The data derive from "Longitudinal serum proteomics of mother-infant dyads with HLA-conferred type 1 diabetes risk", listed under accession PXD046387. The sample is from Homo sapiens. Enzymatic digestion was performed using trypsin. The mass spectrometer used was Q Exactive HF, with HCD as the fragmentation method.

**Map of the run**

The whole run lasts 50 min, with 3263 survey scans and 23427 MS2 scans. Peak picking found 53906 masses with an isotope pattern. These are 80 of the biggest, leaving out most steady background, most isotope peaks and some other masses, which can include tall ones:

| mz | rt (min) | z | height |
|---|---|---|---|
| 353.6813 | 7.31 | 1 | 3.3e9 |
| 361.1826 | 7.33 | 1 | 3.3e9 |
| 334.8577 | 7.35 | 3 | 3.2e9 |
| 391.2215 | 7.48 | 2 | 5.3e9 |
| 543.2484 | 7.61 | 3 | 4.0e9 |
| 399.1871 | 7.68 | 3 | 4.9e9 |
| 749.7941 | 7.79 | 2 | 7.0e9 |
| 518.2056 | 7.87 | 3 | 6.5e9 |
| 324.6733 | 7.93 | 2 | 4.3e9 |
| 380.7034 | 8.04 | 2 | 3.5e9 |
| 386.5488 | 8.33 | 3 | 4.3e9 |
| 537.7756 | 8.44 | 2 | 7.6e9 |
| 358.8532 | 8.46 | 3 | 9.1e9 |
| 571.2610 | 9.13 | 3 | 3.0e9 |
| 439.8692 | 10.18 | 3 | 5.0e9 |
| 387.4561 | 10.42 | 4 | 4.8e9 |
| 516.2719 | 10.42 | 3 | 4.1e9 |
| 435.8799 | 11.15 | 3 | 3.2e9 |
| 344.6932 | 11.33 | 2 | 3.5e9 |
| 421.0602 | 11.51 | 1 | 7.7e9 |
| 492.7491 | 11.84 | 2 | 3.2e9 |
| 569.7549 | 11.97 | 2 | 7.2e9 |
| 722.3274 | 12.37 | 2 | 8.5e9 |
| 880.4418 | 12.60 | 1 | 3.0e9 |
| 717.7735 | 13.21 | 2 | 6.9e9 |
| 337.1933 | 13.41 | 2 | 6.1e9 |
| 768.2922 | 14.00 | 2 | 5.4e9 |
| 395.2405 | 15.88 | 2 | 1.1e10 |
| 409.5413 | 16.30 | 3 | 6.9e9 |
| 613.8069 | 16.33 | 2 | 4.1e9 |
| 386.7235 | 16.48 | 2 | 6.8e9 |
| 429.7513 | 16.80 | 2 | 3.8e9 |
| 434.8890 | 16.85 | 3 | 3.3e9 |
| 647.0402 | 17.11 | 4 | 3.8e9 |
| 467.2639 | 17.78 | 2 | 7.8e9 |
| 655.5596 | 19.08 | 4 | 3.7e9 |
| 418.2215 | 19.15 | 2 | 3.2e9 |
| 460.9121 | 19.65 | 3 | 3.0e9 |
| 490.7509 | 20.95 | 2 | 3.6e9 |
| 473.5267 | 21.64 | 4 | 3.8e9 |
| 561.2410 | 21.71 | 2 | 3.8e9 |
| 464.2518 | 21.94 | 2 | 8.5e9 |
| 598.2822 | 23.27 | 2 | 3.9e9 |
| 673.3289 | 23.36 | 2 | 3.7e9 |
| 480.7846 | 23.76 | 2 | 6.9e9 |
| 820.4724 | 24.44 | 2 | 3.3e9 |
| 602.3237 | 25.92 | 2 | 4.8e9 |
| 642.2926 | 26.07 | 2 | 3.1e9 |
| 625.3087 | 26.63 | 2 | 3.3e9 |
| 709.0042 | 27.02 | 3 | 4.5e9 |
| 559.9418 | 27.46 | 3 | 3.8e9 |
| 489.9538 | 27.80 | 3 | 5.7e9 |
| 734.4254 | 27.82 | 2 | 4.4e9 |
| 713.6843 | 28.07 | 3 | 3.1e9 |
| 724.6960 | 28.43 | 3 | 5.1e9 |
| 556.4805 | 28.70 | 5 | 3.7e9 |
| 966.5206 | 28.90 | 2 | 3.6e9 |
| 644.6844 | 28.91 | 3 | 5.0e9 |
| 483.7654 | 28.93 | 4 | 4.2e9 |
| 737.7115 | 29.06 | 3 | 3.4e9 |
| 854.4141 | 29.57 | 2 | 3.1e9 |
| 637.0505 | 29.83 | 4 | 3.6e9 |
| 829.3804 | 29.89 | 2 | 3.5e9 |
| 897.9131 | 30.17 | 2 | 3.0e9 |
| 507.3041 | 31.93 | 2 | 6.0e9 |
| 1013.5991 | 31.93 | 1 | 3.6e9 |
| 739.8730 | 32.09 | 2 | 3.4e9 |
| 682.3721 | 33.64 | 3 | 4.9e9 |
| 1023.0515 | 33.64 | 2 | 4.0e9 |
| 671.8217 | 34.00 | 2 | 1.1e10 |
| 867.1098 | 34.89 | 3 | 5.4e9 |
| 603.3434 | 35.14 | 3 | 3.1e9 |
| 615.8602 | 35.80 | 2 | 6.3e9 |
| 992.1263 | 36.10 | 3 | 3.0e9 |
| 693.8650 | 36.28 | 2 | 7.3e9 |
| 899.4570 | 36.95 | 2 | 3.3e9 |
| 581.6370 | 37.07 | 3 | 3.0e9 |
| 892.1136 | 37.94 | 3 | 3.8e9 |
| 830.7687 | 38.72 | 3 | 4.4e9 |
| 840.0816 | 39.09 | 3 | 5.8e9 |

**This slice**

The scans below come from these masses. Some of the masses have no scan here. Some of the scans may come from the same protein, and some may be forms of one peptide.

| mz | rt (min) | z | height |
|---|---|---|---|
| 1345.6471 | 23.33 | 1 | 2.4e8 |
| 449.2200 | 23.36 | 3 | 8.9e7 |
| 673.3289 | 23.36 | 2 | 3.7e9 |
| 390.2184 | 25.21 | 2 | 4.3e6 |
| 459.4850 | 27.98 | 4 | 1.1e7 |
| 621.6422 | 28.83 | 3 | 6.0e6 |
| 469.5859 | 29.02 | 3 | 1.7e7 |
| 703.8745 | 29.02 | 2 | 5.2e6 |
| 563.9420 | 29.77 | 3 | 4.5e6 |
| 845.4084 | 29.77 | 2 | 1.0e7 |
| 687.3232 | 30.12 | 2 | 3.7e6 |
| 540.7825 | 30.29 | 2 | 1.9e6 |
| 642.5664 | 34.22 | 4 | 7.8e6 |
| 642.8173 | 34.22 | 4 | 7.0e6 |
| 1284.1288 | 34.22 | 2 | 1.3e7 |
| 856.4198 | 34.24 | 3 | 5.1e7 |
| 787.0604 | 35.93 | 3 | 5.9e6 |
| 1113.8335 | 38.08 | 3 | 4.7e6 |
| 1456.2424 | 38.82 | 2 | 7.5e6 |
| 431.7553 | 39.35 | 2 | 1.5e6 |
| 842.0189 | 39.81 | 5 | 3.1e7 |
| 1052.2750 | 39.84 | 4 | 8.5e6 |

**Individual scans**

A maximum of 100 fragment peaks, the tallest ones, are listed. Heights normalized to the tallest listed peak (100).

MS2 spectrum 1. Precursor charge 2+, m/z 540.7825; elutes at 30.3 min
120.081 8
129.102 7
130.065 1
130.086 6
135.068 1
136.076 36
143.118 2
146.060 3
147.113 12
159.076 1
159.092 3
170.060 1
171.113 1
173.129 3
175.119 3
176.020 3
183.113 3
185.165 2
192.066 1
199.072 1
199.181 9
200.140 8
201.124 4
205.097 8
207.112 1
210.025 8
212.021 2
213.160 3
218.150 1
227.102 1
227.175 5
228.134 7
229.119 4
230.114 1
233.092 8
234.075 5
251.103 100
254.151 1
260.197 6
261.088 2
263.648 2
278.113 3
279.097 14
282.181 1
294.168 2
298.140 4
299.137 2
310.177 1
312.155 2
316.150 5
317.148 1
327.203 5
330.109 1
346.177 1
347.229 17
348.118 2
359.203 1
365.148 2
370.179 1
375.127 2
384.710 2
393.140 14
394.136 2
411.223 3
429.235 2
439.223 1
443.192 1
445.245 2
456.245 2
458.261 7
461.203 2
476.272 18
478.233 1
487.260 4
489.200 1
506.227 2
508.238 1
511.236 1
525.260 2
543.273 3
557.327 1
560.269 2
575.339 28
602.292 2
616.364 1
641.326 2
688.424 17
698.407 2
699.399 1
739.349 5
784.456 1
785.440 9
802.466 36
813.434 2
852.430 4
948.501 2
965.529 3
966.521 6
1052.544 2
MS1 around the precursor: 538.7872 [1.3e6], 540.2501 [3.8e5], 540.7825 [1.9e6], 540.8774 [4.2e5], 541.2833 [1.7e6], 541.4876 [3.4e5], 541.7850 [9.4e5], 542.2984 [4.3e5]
Interpretation: N[+0.9840]YNLVESLK [0.98]
Protein: Heparin cofactor 2 (SERPIND1, P05546)
Ion assignments:
  129.102 y1-18
  130.086 y1-17
  136.076 Y immonium
  147.113 y1
  173.129 internal-SL-28
  183.113 internal-SL-18
  185.165 internal-LV-28
  200.140 internal-NL-28
  201.124 internal-SL
  213.160 internal-LV
  228.134 internal-NL
  229.119 internal-VE
  251.103 a2
  260.197 y2
  261.088 b2-18
  278.113 internal-YN
  279.097 b2
  298.140 internal-VES-18
  316.150 internal-VES
  327.203 internal-NLV
  347.229 y3
  365.148 a3
  375.127 b3-18
  393.140 b3
  429.235 internal-LVES
  456.245 internal-NLVE
  458.261 y4-18
  476.272 y4
  478.233 a4
  489.200 b4-17
  506.227 b4
  557.327 y5-18
  575.339 y5
  688.424 y6
  784.456 y7-18
  785.440 y7-17
  802.466 y7
  948.501 y8-17
  965.529 y8

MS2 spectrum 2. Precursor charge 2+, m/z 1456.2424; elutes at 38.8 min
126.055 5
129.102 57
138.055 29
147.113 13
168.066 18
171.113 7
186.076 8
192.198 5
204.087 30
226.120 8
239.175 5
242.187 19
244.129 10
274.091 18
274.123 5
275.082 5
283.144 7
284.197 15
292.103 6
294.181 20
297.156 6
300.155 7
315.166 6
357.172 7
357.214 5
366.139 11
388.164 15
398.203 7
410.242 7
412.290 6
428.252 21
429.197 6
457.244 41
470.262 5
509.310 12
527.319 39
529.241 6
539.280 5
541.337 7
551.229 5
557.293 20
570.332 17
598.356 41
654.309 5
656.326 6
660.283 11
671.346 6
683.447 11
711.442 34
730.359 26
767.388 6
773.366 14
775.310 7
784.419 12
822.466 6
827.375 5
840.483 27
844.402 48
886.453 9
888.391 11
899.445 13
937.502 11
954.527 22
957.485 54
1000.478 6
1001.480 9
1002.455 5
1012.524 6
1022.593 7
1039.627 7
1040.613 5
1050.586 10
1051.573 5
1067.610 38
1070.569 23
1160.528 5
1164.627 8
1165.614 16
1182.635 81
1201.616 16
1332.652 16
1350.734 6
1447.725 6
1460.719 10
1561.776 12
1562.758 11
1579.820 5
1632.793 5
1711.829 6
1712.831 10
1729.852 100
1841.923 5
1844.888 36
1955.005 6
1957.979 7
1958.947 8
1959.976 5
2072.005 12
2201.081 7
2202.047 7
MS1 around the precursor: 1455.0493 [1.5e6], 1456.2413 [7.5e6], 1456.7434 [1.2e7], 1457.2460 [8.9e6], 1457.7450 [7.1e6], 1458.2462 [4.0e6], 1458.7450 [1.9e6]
Interpretation: GLIKDALENIDPATQMMILNC[+57.0215]IYFK [0.99]
Protein: Heparin cofactor 2 (SERPIND1, P05546)
Ion assignments:
  129.102 y1-18
  147.113 y1
  171.113 b2
  242.187 internal-IK
  244.129 internal-KD
  274.123 internal-C[+57.0215]I
  275.082 internal-NC[+57.0215]
  284.197 b3
  294.181 y2
  300.155 internal-DAL
  315.166 internal-KDA
  357.214 internal-IKD
  388.164 internal-LNC[+57.0215]
  398.203 internal-PATQ
  412.290 b4
  428.252 internal-IKDA
  429.197 internal-DALE
  457.244 y3
  470.262 internal-LENI
  509.310 b5-18
  527.319 b5
  529.241 internal-PATQM
  551.229 internal-NC[+57.0215]IY
  570.332 y4
  598.356 b6
  660.283 internal-PATQMM
  683.447 a7
  711.442 b7
  730.359 y5
  822.466 b8-18
  827.375 y6-17
  840.483 b8
  844.402 y6
  937.502 b9-17
  954.527 b9
  957.485 y7
  1050.586 b10-17
  1067.610 b10
  1070.569 y8
  1164.627 b11-18
  1165.614 b11-17
  1182.635 b11
  1201.616 y9
  1332.652 y10
  1350.734 b13
  1447.725 p-17^2
  1460.719 y11
  1561.776 y12
  1579.820 b15
  1632.793 y13
  1711.829 y14-18
  1712.831 y14-17
  1729.852 y14
  1841.923 b17
  1844.888 y15
  1955.005 b18
  1957.979 y16
  2072.005 y17

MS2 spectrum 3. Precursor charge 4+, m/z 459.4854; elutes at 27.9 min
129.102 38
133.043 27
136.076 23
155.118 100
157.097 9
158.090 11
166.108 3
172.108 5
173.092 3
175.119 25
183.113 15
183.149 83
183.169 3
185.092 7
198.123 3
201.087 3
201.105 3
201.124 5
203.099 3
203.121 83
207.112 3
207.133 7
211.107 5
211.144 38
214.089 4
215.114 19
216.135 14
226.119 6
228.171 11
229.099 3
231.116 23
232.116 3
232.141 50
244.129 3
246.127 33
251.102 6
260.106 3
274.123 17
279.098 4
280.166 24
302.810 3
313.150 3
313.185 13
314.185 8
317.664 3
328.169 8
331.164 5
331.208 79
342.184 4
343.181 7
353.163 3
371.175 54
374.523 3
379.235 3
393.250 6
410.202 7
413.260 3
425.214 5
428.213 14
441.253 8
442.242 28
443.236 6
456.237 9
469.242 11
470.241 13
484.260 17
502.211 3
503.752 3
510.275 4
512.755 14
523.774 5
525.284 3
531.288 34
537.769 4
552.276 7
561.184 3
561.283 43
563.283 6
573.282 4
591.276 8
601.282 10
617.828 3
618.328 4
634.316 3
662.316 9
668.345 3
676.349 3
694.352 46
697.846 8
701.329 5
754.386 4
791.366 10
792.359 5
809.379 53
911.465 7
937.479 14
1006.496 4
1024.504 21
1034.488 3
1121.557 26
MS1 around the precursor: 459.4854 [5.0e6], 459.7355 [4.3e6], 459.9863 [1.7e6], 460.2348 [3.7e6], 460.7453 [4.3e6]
Interpretation: VMPIC[+57.0215]LPSKDYAEVGR [0.99]
Protein: Haptoglobin (HP, P00738)
Ion assignments:
  129.102 internal-VG-28
  133.043 C(cam) immonium
  136.076 Y immonium
  157.097 internal-VG
  158.090 y1-17
  166.108 y3^2
  173.092 internal-AE-28
  175.119 y1
  183.149 internal-PI-28
  185.092 internal-PS
  198.123 internal-SK-18
  201.087 internal-AE
  201.105 internal-MP-28
  203.121 a2
  211.144 internal-PI
  215.114 y2-17
  216.135 internal-SK
  229.099 internal-MP
  231.116 b2
  232.141 y2
  244.129 internal-KD
  246.127 internal-IC[+57.0215]-28
  251.102 internal-DY-28
  274.123 internal-IC[+57.0215]
  279.098 internal-DY
  313.150 internal-SKD-18
  313.185 internal-PSK
  314.185 y3-17
  328.169 b3
  331.164 internal-SKD
  331.208 y3
  342.184 internal-MPI
  371.175 internal-PIC[+57.0215]
  374.523 y10^3
  413.260 a4
  428.213 internal-PSKD
  441.253 b4
  442.242 y4-18
  469.242 y8^2
  484.260 internal-PIC[+57.0215]L
  503.752 y9-18^2
  512.755 y9^2
  531.288 y5
  552.276 y10-18^2
  561.283 y10^2
  591.276 internal-PSKDY
  601.282 b5
  617.828 y11^2
  618.328 y11^2+i
  662.316 internal-PSKDYA
  668.345 internal-PIC[+57.0215]LPS
  676.349 y6-18
  694.352 y6
  697.846 y12^2
  754.386 y13^2
  791.366 y7-18
  792.359 y7-17
  809.379 y7
  937.479 y8
  1006.496 y9-18
  1024.504 y9
  1121.557 y10

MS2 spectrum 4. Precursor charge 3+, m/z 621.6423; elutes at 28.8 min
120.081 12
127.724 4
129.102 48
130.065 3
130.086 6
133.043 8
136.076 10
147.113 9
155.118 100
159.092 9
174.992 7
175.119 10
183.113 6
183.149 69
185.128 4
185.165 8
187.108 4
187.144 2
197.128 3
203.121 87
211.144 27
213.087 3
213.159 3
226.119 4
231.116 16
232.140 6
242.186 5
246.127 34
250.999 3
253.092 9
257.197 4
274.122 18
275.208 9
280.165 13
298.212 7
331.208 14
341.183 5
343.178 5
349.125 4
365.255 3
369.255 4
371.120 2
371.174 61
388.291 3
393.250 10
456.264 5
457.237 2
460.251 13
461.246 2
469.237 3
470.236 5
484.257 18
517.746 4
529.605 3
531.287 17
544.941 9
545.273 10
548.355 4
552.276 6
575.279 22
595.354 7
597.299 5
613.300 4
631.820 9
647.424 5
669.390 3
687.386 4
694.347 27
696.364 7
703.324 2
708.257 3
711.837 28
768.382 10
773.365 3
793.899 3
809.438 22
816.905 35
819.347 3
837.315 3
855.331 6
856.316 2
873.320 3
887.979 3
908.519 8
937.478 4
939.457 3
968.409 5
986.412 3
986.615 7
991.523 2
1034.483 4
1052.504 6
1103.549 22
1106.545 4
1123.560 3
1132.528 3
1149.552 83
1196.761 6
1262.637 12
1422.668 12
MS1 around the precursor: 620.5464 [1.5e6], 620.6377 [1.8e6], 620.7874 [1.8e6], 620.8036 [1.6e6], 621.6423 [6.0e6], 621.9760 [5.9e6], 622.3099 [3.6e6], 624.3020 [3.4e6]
Against scan 3, the neutral mass is about 27.99 Da heavier. Shared peaks include that scan's b2, y1, y2, y3, y5, y6, y8 and y8^2. Moved by the same mass, divided by the ion's charge: scan 3's y9 to 1052.504, y10 to 1149.552, y10^2 to 575.279, y11^2 to 631.820, y12^2 to 711.837.
Interpretation: VMPIC[+57.0215]LPS[+27.9949]KDYAEVGR [0.90]
Protein: Haptoglobin (HP, P00738)
Ion assignments:
  133.043 C(cam) immonium
  136.076 Y immonium
  175.119 y1
  203.121 a2
  231.116 b2
  232.140 y2
  331.208 y3
  341.183 internal-PS[+27.9949]K
  371.174 internal-PIC[+57.0215]
  460.251 y4
  469.237 y8^2
  484.257 internal-PIC[+57.0215]L
  517.746 y9-18^2
  531.287 y5
  544.941 y14^3
  545.273 y14^3+i
  575.279 y10^2
  631.820 y11^2
  694.347 y6
  703.324 y12-17^2
  711.837 y12^2
  768.382 y13^2
  816.905 y14^2
  937.478 y8
  1034.483 y9-18
  1052.504 y9
  1132.528 y10-17
  1149.552 y10
  1262.637 y11
  1422.668 y12

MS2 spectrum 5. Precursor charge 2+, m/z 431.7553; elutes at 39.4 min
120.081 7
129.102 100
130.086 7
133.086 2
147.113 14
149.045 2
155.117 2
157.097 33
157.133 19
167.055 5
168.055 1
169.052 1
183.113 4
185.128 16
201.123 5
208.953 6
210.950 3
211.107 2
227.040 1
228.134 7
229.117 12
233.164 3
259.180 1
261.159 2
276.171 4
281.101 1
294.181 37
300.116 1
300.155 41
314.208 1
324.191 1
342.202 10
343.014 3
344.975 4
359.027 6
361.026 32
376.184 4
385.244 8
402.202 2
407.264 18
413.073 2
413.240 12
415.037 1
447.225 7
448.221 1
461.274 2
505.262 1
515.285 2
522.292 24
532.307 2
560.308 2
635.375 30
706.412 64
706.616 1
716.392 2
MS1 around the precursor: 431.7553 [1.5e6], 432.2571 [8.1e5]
Interpretation: [+43.0058]-IAIDLFK [0.90]
Protein: Heparin cofactor 2 (SERPIND1, P05546)
Ion assignments:
  120.081 F immonium
  129.102 a1
  130.086 y1-17
  147.113 y1
  157.097 b1
  157.133 internal-AI-28
  185.128 internal-AI
  201.123 internal-ID-28
  228.134 b2
  229.117 internal-ID
  233.164 internal-LF-28
  261.159 internal-LF
  276.171 y2-18
  294.181 y2
  300.155 internal-AID
  342.202 internal-IDL
  376.184 internal-DLF
  407.264 y3
  413.240 internal-AIDL
  505.262 y4-17
  522.292 y4
  635.375 y5
  706.412 y6
  716.392 b6

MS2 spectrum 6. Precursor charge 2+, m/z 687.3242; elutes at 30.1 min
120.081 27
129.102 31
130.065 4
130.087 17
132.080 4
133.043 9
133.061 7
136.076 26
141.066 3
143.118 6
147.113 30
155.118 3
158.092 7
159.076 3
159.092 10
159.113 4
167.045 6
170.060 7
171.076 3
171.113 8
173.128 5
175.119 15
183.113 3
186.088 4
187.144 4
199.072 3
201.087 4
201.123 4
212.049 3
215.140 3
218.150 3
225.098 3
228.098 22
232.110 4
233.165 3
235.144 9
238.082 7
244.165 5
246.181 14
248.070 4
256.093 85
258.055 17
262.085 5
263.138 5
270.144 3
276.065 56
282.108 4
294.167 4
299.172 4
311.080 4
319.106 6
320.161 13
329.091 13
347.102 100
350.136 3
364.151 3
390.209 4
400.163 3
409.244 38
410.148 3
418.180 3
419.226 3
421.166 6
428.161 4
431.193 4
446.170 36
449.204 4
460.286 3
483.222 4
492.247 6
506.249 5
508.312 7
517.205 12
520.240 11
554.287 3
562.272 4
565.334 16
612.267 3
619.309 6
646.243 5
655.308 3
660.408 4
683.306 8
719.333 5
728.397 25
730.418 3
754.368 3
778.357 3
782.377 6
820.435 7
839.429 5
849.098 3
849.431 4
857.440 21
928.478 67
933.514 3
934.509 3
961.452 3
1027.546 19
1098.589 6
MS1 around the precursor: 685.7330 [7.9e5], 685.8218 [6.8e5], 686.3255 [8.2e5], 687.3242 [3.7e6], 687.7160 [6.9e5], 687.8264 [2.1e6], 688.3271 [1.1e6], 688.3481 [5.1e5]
Interpretation: [+27.9949]-SC[+57.0215]AVAEYGVYVK [0.80] / S[+27.9949]C[+57.0215]AVAEYGVYVK [0.10]
Protein: Haptoglobin (HP, P00738) (or a close relative)
Ion assignments for the first candidate:
  129.102 y1-18
  130.087 y1-17
  133.043 C(cam) immonium
  136.076 Y immonium
  143.118 internal-AV-28
  147.113 y1
  171.113 internal-AV
  201.087 internal-AE
  235.144 internal-VY-28
  246.181 y2
  248.070 a2
  258.055 b2-18
  263.138 internal-VY
  276.065 b2
  319.106 a3
  320.161 internal-YGV
  329.091 b3-18
  347.102 b3
  350.136 internal-EYG
  364.151 internal-AEY
  409.244 y3
  419.226 internal-GVYV
  428.161 b4-18
  446.170 b4
  449.204 internal-EYGV
  483.222 internal-YGVY
  508.312 y4
  517.205 b5
  565.334 y5
  728.397 y6
  839.429 y7-18
  857.440 y7
  928.478 y8
  1027.546 y9
  1098.589 y10

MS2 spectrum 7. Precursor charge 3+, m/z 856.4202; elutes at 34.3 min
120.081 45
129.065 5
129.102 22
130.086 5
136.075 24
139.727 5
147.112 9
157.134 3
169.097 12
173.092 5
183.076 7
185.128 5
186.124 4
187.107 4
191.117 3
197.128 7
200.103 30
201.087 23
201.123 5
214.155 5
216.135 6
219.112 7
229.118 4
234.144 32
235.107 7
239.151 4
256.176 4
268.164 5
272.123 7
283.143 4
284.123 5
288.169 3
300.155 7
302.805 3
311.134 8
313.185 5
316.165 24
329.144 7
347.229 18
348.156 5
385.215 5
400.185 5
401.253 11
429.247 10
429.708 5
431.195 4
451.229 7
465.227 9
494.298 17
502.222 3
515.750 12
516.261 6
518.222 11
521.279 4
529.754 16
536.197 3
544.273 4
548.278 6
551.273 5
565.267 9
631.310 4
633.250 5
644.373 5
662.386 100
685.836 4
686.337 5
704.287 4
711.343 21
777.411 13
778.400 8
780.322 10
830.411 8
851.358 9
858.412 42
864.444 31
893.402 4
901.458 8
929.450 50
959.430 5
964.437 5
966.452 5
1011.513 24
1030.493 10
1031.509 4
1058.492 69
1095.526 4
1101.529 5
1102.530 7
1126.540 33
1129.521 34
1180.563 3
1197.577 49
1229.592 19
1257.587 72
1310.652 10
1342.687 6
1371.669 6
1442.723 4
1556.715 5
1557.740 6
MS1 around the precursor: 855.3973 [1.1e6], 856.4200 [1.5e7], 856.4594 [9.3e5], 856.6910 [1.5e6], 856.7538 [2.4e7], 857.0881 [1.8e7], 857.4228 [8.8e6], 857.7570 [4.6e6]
Interpretation: VREYYFAEAQIADFSDPAFISK [0.99]
Protein: Heparin cofactor 2 (SERPIND1, P05546)
Ion assignments:
  120.081 b2-17^2
  129.102 y1-18
  130.086 y1-17
  136.075 Y immonium
  147.112 y1
  157.134 internal-IA-28
  169.097 internal-PA
  173.092 internal-AE-28
  183.076 internal-AE-18
  185.128 internal-IA
  191.117 internal-FA-28
  200.103 internal-AQ
  201.087 internal-AE
  201.123 internal-IS
  216.135 y2-18
  219.112 internal-FA
  234.144 y2
  235.107 internal-FS
  239.151 b2-17
  256.176 b2
  272.123 internal-AEA
  284.123 internal-DPA
  300.155 internal-IAD
  311.134 internal-EAQ-18
  313.185 internal-AQI
  316.165 internal-PAF
  329.144 internal-EAQ
  347.229 y3
  348.156 internal-FAE
  385.215 b3
  429.247 internal-PAFI
  429.708 b6^2
  465.227 b7^2
  494.298 y4
  529.754 b8^2
  548.278 b4
  565.267 b9^2
  644.373 y6-18
  662.386 y6
  685.836 b11^2
  686.337 b11^2+i
  711.343 b5
  777.411 y7
  858.412 b6
  864.444 y8
  901.458 a7
  929.450 b7
  1011.513 y9
  1030.493 a8
  1058.492 b8
  1101.529 a9
  1126.540 y10
  1129.521 b9
  1197.577 y11
  1229.592 a10
  1257.587 b10
  1310.652 y12

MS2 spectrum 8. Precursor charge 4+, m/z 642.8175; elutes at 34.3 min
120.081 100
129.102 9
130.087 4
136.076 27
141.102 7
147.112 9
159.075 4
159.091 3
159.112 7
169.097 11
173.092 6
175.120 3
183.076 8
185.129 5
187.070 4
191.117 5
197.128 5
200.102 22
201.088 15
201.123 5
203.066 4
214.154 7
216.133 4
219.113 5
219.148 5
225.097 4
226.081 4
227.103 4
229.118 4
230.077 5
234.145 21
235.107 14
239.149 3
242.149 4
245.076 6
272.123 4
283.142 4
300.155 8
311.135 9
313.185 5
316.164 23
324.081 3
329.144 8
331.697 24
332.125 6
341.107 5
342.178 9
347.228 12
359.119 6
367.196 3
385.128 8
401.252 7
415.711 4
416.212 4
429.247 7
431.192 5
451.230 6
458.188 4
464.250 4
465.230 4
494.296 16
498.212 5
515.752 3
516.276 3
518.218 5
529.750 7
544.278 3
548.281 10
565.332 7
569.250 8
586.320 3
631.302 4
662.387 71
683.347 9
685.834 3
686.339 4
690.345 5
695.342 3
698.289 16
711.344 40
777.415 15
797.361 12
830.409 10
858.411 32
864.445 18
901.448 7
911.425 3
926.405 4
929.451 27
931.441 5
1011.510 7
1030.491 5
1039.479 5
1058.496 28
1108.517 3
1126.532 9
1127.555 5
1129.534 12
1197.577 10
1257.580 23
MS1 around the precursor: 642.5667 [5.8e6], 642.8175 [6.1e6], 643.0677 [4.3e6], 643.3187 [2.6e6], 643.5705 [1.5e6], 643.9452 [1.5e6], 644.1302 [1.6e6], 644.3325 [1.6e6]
Interpretation: VREYYFAEAQIADFSDPAFISK at M+1 [0.99]
Protein: Heparin cofactor 2 (SERPIND1, P05546)
Ion assignments:
  120.081 b2-17^2
  129.102 y1-18
  130.087 y1-17
  136.076 Y immonium
  141.102 internal-PA-28
  147.112 y1
  159.075 internal-AD-28
  169.097 internal-PA
  173.092 internal-AE-28
  183.076 internal-AE-18
  185.129 internal-IA
  187.070 internal-AD
  191.117 internal-FA-28
  200.102 internal-AQ
  201.088 internal-AE
  201.123 internal-IS
  203.066 internal-SD
  214.154 internal-QI-28
  216.133 y2-18
  219.113 internal-FA
  234.145 y2
  235.107 internal-FS
  239.149 b2-17
  242.149 internal-QI
  272.123 internal-AEA
  300.155 internal-IAD
  311.135 internal-EAQ-18
  313.185 internal-AQI
  316.164 internal-PAF
  329.144 internal-EAQ
  331.697 y6^2
  347.228 y3
  429.247 internal-PAFI
  431.192 internal-DPAF
  465.230 b7^2
  494.296 y4
  516.276 internal-PAFIS
  529.750 b8^2
  548.281 b4
  565.332 y5
  662.387 y6
  683.347 a5
  685.834 b11^2
  686.339 b11^2+i
  711.344 b5
  777.415 y7
  858.411 b6
  864.445 y8
  929.451 b7
  1011.510 y9
  1030.491 a8
  1058.496 b8
  1108.517 y10-18
  1126.532 y10
  1129.534 b9
  1197.577 y11
  1257.580 b10

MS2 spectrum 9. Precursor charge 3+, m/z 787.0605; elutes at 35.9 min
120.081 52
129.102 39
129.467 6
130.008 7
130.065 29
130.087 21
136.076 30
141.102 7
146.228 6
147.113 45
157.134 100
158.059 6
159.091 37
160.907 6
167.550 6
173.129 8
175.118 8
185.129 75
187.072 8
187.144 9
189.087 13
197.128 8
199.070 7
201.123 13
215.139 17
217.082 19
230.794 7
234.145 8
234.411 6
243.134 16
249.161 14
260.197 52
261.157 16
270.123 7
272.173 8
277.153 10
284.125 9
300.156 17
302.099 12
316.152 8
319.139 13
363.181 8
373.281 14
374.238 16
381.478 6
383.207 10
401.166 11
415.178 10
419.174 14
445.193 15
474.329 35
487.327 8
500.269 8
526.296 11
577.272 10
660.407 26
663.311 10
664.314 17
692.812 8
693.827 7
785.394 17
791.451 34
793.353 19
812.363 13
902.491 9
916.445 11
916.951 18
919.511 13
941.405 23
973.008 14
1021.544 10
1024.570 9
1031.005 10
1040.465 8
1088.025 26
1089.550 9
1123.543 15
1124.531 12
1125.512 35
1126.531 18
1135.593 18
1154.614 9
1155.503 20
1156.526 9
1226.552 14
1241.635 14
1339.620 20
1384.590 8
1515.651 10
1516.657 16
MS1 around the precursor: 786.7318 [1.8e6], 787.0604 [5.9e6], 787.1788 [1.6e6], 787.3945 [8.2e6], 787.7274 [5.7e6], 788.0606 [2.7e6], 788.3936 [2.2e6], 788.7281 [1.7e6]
Interpretation: LADDLYRYDVDTQMWTILK [0.99]
Protein: Attractin (ATRN, O75882)
Ion assignments:
  129.102 y1-18
  130.087 y1-17
  136.076 Y immonium
  147.113 y1
  157.134 a2
  159.091 W immonium
  185.129 b2
  187.072 internal-AD
  187.144 y3^2
  189.087 internal-DT-28
  197.128 internal-TI-18
  199.070 internal-DT-18
  215.139 internal-TI
  217.082 internal-DT
  249.161 internal-LY-28
  260.197 y2
  277.153 internal-LY
  300.156 b3
  302.099 internal-ADD
  316.152 internal-VDT
  373.281 y3
  401.166 internal-MWT-18
  415.178 b4
  419.174 internal-MWT
  474.329 y4
  660.407 y5
  791.451 y6
  902.491 y7-17
  916.445 y14^2
  916.951 y14^2+i
  919.511 y7
  973.008 y15^2
  1088.025 y17^2
  1123.543 y18^2
  1125.512 b9
  1135.593 y9
  1339.620 b11

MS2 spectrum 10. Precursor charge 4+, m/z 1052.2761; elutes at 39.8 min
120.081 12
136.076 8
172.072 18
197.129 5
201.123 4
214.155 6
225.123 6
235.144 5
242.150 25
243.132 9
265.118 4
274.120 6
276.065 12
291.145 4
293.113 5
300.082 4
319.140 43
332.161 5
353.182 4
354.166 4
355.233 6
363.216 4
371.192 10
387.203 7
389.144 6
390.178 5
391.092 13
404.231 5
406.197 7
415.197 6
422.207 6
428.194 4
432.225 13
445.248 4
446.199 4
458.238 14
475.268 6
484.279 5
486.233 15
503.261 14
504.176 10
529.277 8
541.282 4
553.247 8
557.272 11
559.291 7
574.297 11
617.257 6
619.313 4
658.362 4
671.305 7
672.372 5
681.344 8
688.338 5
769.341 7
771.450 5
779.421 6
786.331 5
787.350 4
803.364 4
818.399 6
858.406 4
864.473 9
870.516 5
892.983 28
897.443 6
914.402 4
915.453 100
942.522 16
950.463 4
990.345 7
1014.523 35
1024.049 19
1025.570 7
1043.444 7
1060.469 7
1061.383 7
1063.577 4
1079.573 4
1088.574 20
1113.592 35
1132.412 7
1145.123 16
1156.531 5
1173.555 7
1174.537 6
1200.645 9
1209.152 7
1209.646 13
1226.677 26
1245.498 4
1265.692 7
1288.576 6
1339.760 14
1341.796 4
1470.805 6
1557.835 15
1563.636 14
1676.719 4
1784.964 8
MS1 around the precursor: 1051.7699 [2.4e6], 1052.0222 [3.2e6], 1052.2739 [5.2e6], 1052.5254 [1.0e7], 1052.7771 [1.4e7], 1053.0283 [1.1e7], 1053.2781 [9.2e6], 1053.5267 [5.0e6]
Interpretation: GNFLAANDQELDC[+57.0215]DILQLEYVGGISMLIVVPHKMSGMK [0.99]
Protein: Heparin cofactor 2 (SERPIND1, P05546)
Ion assignments:
  120.081 F immonium
  136.076 Y immonium
  172.072 b2
  197.129 internal-VP
  201.123 internal-IS
  214.155 internal-LQ-28
  225.123 internal-EL-18
  242.150 internal-LQ
  243.132 internal-EL
  265.118 internal-EY-28
  276.065 internal-DC[+57.0215]
  291.145 a3
  293.113 internal-EY
  319.140 b3
  353.182 internal-QEL-18
  355.233 internal-ILQ
  363.216 internal-PHK
  371.192 internal-QEL
  391.092 internal-DC[+57.0215]D
  404.231 a4
  406.197 internal-LEY
  415.197 b4-17
  422.207 y4
  432.225 b4
  445.248 internal-ISML
  475.268 a5
  484.279 internal-LQLE
  486.233 b5-17
  503.261 b5
  504.176 internal-LDC[+57.0215]D
  553.247 y5
  557.272 b6-17
  574.297 b6
  681.344 y6
  688.338 b7
  779.421 y14^2
  803.364 b8
  818.399 y7
  864.473 y16^2
  892.983 y17^2
  897.443 y8-18
  914.402 b9-17
  915.453 y8
  942.522 y18^2
  1014.523 y9
  1024.049 y19^2
  1043.444 b10-17
  1060.469 b10
  1079.573 y20-18^2
  1088.574 y20^2
  1113.592 y10
  1145.123 y21^2
  1156.531 b11-17
  1173.555 b11
  1209.152 y22^2
  1209.646 y11-17
  1226.677 y11
  1265.692 y23^2
  1288.576 b12
  1339.760 y12
  1470.805 y13
  1557.835 y14
  1563.636 b14
  1676.719 b15
  1784.964 y17

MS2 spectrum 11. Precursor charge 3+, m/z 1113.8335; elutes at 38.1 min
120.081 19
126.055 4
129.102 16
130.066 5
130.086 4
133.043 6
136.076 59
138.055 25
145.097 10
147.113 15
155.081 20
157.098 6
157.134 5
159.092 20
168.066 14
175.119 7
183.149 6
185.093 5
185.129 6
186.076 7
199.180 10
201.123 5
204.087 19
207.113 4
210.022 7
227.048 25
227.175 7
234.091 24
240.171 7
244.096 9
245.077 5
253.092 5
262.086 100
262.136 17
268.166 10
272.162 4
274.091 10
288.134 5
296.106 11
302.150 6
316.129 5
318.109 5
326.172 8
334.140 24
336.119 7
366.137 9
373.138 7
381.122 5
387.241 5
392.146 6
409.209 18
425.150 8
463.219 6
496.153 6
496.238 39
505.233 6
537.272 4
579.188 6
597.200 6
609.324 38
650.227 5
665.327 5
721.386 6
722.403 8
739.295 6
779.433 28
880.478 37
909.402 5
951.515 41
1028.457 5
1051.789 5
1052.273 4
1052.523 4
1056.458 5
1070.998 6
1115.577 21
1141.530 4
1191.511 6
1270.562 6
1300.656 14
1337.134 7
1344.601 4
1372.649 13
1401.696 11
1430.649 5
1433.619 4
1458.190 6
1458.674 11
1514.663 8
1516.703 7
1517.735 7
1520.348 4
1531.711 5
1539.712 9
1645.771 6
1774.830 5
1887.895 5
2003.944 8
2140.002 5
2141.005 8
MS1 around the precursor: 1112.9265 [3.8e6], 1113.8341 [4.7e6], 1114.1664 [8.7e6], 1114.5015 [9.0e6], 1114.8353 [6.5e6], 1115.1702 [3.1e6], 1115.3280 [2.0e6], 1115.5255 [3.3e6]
Interpretation: TC[+57.0215]YGDAGSAFAVHDLEEDTWYATGILSFDK [0.99]
Protein: Haptoglobin (HP, P00738)
Ion assignments:
  120.081 F immonium
  129.102 y1-18
  130.086 y1-17
  133.043 C(cam) immonium
  136.076 Y immonium
  147.113 y1
  159.092 W immonium
  199.180 internal-IL-28
  201.123 internal-LS
  227.175 internal-IL
  234.091 a2
  245.077 internal-ED
  253.092 internal-HD
  262.086 b2
  262.136 y2
  272.162 internal-TGI
  288.134 internal-TW
  336.119 internal-YGD
  381.122 internal-C[+57.0215]YG
  409.209 y3
  425.150 b3
  463.219 internal-LSFD
  496.153 internal-C[+57.0215]YGD
  496.238 y4
  579.188 b5-18
  597.200 b5
  609.324 y5
  650.227 b6-18
  722.403 y6
  779.433 y7
  880.478 y8
  951.515 y9
  1300.656 y11
  1401.696 y12
  1458.190 y27^2
  1516.703 y13
  1539.712 y28^2
  1645.771 y14
  1774.830 y15
  1887.895 y16
  2140.002 y18
  2141.005 y18+i

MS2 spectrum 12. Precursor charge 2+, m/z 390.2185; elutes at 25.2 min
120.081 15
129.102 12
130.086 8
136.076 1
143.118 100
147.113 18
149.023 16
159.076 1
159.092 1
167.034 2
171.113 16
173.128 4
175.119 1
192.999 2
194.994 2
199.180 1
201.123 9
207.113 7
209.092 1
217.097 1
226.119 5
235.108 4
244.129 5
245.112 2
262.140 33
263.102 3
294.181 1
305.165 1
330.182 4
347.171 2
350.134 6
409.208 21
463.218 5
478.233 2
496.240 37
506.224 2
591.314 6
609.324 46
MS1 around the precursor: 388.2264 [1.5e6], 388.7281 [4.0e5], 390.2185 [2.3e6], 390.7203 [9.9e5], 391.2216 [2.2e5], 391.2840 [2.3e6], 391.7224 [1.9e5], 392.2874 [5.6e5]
Relative to scan 11, the neutral mass is about 2560.06 Da lighter. Recurring here: that scan's y1, y2, y3, y4 and y5.
Interpretation: GILSFDK [0.99]
Protein: Haptoglobin (HP, P00738) (or a close relative)
Ion assignments:
  120.081 F immonium
  129.102 y1-18
  130.086 y1-17
  143.118 a2
  147.113 y1
  171.113 b2
  173.128 internal-LS-28
  201.123 internal-LS
  207.113 internal-SF-28
  217.097 internal-SF-18
  235.108 internal-SF
  244.129 y2-18
  245.112 y2-17
  262.140 y2
  263.102 internal-FD
  305.165 y5^2
  350.134 internal-SFD
  409.208 y3
  463.218 internal-LSFD
  478.233 y4-18
  496.240 y4
  591.314 y5-18
  609.324 y5

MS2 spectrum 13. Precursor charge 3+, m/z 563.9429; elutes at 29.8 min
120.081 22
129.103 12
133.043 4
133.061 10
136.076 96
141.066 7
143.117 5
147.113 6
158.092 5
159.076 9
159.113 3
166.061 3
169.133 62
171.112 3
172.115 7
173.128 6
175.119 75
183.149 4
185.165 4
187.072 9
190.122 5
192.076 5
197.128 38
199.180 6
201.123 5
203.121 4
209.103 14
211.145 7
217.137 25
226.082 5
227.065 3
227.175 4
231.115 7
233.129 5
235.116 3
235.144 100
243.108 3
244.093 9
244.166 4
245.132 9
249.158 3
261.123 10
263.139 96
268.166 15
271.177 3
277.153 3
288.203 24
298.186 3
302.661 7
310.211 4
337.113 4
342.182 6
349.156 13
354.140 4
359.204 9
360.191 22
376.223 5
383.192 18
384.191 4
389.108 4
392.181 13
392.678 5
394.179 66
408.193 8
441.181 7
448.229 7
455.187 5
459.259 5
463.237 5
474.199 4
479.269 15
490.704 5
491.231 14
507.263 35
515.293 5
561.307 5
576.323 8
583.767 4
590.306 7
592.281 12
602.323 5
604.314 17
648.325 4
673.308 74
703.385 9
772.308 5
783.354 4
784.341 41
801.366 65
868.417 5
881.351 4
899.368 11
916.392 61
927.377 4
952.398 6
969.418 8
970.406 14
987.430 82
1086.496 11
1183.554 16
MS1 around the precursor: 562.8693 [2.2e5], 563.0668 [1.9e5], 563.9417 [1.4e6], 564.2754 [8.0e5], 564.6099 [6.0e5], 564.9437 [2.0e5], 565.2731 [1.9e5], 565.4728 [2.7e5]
Interpretation: YVMLPVADQD[-18.0106]QC[+57.0215]IR [0.90]
Protein: Haptoglobin (HP, P00738)
Ion assignments:
  133.043 C(cam) immonium
  136.076 Y immonium
  143.117 internal-VA-28
  158.092 y1-17
  159.076 internal-AD-28
  169.133 internal-PV-28
  171.112 internal-VA
  175.119 y1
  183.149 internal-LP-28
  187.072 internal-AD
  197.128 internal-PV
  203.121 internal-VM-28
  211.145 internal-LP
  217.137 internal-ML-28
  226.082 internal-QD[-18.0106]
  231.115 internal-VM
  235.144 a2
  244.093 internal-DQ
  245.132 internal-ML
  263.139 b2
  268.166 internal-PVA
  271.177 y2-17
  288.203 y2
  310.211 internal-LPV
  342.182 internal-MLP
  354.140 internal-QD[-18.0106]Q
  383.192 internal-PVAD
  392.181 y6-18^2
  392.678 y6-17^2
  394.179 b3
  448.229 y3
  479.269 a4
  507.263 b4
  576.323 a5
  583.767 y10-17^2
  592.281 y10^2
  604.314 b5
  673.308 y5
  703.385 b6
  783.354 y6-18
  784.341 y6-17
  801.366 y6
  899.368 y7-17
  916.392 y7
  969.418 y8-18
  970.406 y8-17
  987.430 y8
  1086.496 y9
  1183.554 y10

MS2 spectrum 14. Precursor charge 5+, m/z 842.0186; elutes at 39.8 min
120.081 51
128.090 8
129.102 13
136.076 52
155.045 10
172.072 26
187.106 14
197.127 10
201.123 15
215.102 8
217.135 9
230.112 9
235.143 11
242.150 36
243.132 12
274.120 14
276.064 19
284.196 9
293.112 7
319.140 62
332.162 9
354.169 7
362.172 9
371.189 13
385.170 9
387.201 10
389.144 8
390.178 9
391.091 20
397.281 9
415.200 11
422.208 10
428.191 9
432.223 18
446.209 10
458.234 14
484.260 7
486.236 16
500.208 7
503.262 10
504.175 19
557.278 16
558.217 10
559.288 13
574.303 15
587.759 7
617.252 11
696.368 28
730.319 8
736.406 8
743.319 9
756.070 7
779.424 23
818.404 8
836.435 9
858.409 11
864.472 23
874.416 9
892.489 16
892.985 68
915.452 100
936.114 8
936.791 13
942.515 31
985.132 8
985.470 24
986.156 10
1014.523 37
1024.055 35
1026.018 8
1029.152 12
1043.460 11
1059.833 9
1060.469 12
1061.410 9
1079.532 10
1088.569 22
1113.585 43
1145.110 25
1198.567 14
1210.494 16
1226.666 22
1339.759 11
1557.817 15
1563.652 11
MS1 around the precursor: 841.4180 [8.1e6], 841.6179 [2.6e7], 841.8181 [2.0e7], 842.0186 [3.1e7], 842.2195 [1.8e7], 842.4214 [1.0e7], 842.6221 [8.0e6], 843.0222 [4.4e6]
The same neutral mass as scan 10, at another charge and at about the same time. Recurring here: that scan's y14, y14^2, y16^2, y17^2, y18^2, y19^2, y20^2 and y21^2.
Interpretation: GNFLAANDQELDC[+57.0215]DILQLEYVGGISMLIVVPHKMSGMK [0.99]
Protein: Heparin cofactor 2 (SERPIND1, P05546)
Ion assignments:
  120.081 F immonium
  129.102 y1-18
  136.076 Y immonium
  155.045 b2-17
  172.072 b2
  197.127 internal-VP
  201.123 internal-IS
  242.150 internal-LQ
  243.132 internal-EL
  276.064 internal-DC[+57.0215]
  293.112 internal-EY
  319.140 b3
  332.162 internal-ISM
  391.091 internal-DC[+57.0215]D
  415.200 b4-17
  422.208 y4
  432.223 b4
  458.234 y8^2
  486.236 b5-17
  503.262 b5
  504.175 internal-LDC[+57.0215]D
  557.278 b6-17
  574.303 b6
  779.424 y14^2
  818.404 y7
  864.472 y16^2
  892.985 y17^2
  915.452 y8
  942.515 y18^2
  1014.523 y9
  1024.055 y19^2
  1060.469 b10
  1088.569 y20^2
  1113.585 y10
  1145.110 y21^2
  1226.666 y11
  1339.759 y12
  1557.817 y14
  1563.652 b14

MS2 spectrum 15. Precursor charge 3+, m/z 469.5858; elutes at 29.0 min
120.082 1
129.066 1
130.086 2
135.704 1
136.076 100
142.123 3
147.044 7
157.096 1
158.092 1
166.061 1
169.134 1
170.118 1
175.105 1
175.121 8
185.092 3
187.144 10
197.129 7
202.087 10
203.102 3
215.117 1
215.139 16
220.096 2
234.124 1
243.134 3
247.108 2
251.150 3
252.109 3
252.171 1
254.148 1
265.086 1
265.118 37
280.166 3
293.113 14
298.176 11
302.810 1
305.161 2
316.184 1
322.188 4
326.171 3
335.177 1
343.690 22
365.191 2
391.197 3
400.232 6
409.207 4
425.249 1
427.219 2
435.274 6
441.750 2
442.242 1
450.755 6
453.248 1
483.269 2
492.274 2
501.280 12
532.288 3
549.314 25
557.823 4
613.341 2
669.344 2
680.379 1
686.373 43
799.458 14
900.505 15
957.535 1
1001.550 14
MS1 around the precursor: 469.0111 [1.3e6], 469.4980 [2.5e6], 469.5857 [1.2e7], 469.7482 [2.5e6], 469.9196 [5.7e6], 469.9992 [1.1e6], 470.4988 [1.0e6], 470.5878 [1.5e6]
Interpretation: YEITTIHNLFR [0.99]
Protein: Heparin cofactor 2 (SERPIND1, P05546)
Ion assignments:
  120.082 F immonium
  136.076 Y immonium
  158.092 y1-17
  175.121 y1
  185.092 internal-TT-18
  187.144 internal-IT-28
  197.129 internal-IT-18
  203.102 internal-TT
  215.139 internal-IT
  243.134 internal-EI
  251.150 internal-IH
  252.109 internal-HN
  265.118 a2
  293.113 b2
  298.176 internal-ITT-18
  305.161 y2-17
  316.184 internal-ITT
  322.188 y2
  335.177 y5-17^2
  343.690 y5^2
  365.191 internal-IHN
  400.232 y6^2
  435.274 y3
  441.750 y7-18^2
  442.242 y7-17^2
  450.755 y7^2
  453.248 internal-TTIH
  492.274 y8-18^2
  501.280 y8^2
  532.288 y4-17
  549.314 y4
  557.823 y9^2
  613.341 y10-18^2
  669.344 y5-17
  686.373 y5
  799.458 y6
  900.505 y7
  1001.550 y8

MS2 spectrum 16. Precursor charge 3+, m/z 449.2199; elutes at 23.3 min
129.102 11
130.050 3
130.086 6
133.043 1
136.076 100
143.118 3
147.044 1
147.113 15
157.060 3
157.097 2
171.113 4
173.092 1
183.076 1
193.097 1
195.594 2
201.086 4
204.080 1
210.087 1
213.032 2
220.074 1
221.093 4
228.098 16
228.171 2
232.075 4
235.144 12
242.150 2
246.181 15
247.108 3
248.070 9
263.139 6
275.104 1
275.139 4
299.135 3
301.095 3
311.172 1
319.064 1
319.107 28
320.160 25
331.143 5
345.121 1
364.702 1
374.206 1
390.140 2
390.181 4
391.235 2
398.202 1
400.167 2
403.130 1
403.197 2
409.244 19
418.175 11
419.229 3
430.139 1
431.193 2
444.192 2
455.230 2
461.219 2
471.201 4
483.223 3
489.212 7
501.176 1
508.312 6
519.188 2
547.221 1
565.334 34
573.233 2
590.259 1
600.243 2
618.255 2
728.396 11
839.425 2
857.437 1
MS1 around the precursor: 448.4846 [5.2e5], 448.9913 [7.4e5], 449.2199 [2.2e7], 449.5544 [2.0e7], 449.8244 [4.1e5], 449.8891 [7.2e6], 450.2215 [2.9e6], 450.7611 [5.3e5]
Interpretation: SC[+57.0215]AVAEYGVYVK [0.99]
Protein: Haptoglobin (HP, P00738) (or a close relative)
Ion assignments:
  129.102 y1-18
  130.086 y1-17
  133.043 C(cam) immonium
  136.076 Y immonium
  143.118 internal-AV-28
  147.113 y1
  157.097 internal-GV
  171.113 internal-AV
  173.092 internal-AE-28
  183.076 internal-AE-18
  193.097 internal-YG-28
  201.086 internal-AE
  204.080 internal-C[+57.0215]A-28
  220.074 a2
  221.093 internal-YG
  228.171 y2-18
  232.075 internal-C[+57.0215]A
  235.144 internal-VY-28
  242.150 internal-AVA
  246.181 y2
  248.070 b2
  263.139 internal-VY
  301.095 b3-18
  319.107 b3
  320.160 internal-YGV
  331.143 internal-C[+57.0215]AV
  364.702 y6^2
  390.181 a4
  391.235 y3-18
  400.167 b4-18
  409.244 y3
  418.175 b4
  419.229 internal-GVYV
  461.219 a5
  471.201 b5-18
  483.223 internal-YGVY
  489.212 b5
  508.312 y4
  565.334 y5
  590.259 a6
  600.243 b6-18
  618.255 b6
  728.396 y6
  839.425 y7-18
  857.437 y7

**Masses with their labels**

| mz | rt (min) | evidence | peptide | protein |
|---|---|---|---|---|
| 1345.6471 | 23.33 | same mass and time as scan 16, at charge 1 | SC[+57.0215]AVAEYGVYVK | HP (or a close relative) |
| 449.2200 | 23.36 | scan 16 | SC[+57.0215]AVAEYGVYVK | HP (or a close relative) |
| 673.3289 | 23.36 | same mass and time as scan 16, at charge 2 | SC[+57.0215]AVAEYGVYVK | HP (or a close relative) |
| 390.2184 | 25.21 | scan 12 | GILSFDK | HP (or a close relative) |
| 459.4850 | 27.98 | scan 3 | VMPIC[+57.0215]LPSKDYAEVGR | HP |
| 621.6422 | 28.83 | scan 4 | VMPIC[+57.0215]LPS[+27.9949]KDYAEVGR | HP |
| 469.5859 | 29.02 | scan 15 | YEITTIHNLFR | SERPIND1 |
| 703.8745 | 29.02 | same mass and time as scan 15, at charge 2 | YEITTIHNLFR | SERPIND1 |
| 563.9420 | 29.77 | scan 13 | YVMLPVADQD[-18.0106]QC[+57.0215]IR | HP |
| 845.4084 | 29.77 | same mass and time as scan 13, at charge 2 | YVMLPVADQD[-18.0106]QC[+57.0215]IR | HP |
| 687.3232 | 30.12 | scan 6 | [+27.9949]-SC[+57.0215]AVAEYGVYVK (site uncertain) | HP (or a close relative) |
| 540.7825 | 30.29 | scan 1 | N[+0.9840]YNLVESLK | SERPIND1 |
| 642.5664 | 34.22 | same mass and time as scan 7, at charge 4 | VREYYFAEAQIADFSDPAFISK | SERPIND1 |
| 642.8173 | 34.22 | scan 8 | VREYYFAEAQIADFSDPAFISK at M+1 | SERPIND1 |
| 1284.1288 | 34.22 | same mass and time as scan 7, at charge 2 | VREYYFAEAQIADFSDPAFISK | SERPIND1 |
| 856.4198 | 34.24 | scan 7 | VREYYFAEAQIADFSDPAFISK | SERPIND1 |
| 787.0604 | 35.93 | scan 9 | LADDLYRYDVDTQMWTILK | ATRN |
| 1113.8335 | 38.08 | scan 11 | TC[+57.0215]YGDAGSAFAVHDLEEDTWYATGILSFDK | HP |
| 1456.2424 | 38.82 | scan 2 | GLIKDALENIDPATQMMILNC[+57.0215]IYFK | SERPIND1 |
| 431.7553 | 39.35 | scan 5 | [+43.0058]-IAIDLFK | SERPIND1 |
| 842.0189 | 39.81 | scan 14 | GNFLAANDQELDC[+57.0215]DILQLEYVGGISMLIVVPHKMSGMK | SERPIND1 |
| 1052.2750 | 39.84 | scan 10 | GNFLAANDQELDC[+57.0215]DILQLEYVGGISMLIVVPHKMSGMK | SERPIND1 |

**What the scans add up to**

- Scans 1, 2, 5, 7, 8, 10, 14 and 15: 6 peptides of Heparin cofactor 2 (SERPIND1, P05546). These scans cover residues 193-203, 240-261, 272-296, 330-367, 402-410 and 432-438 of its 499 residues.
- Scans 3, 4, 6, 11, 12, 13 and 16: 5 peptides of Haptoglobin (HP, P00738). These scans cover residues 262-277, 298-311 and 350-391 of its 406 residues. 2 of the peptides could also come from a close relative.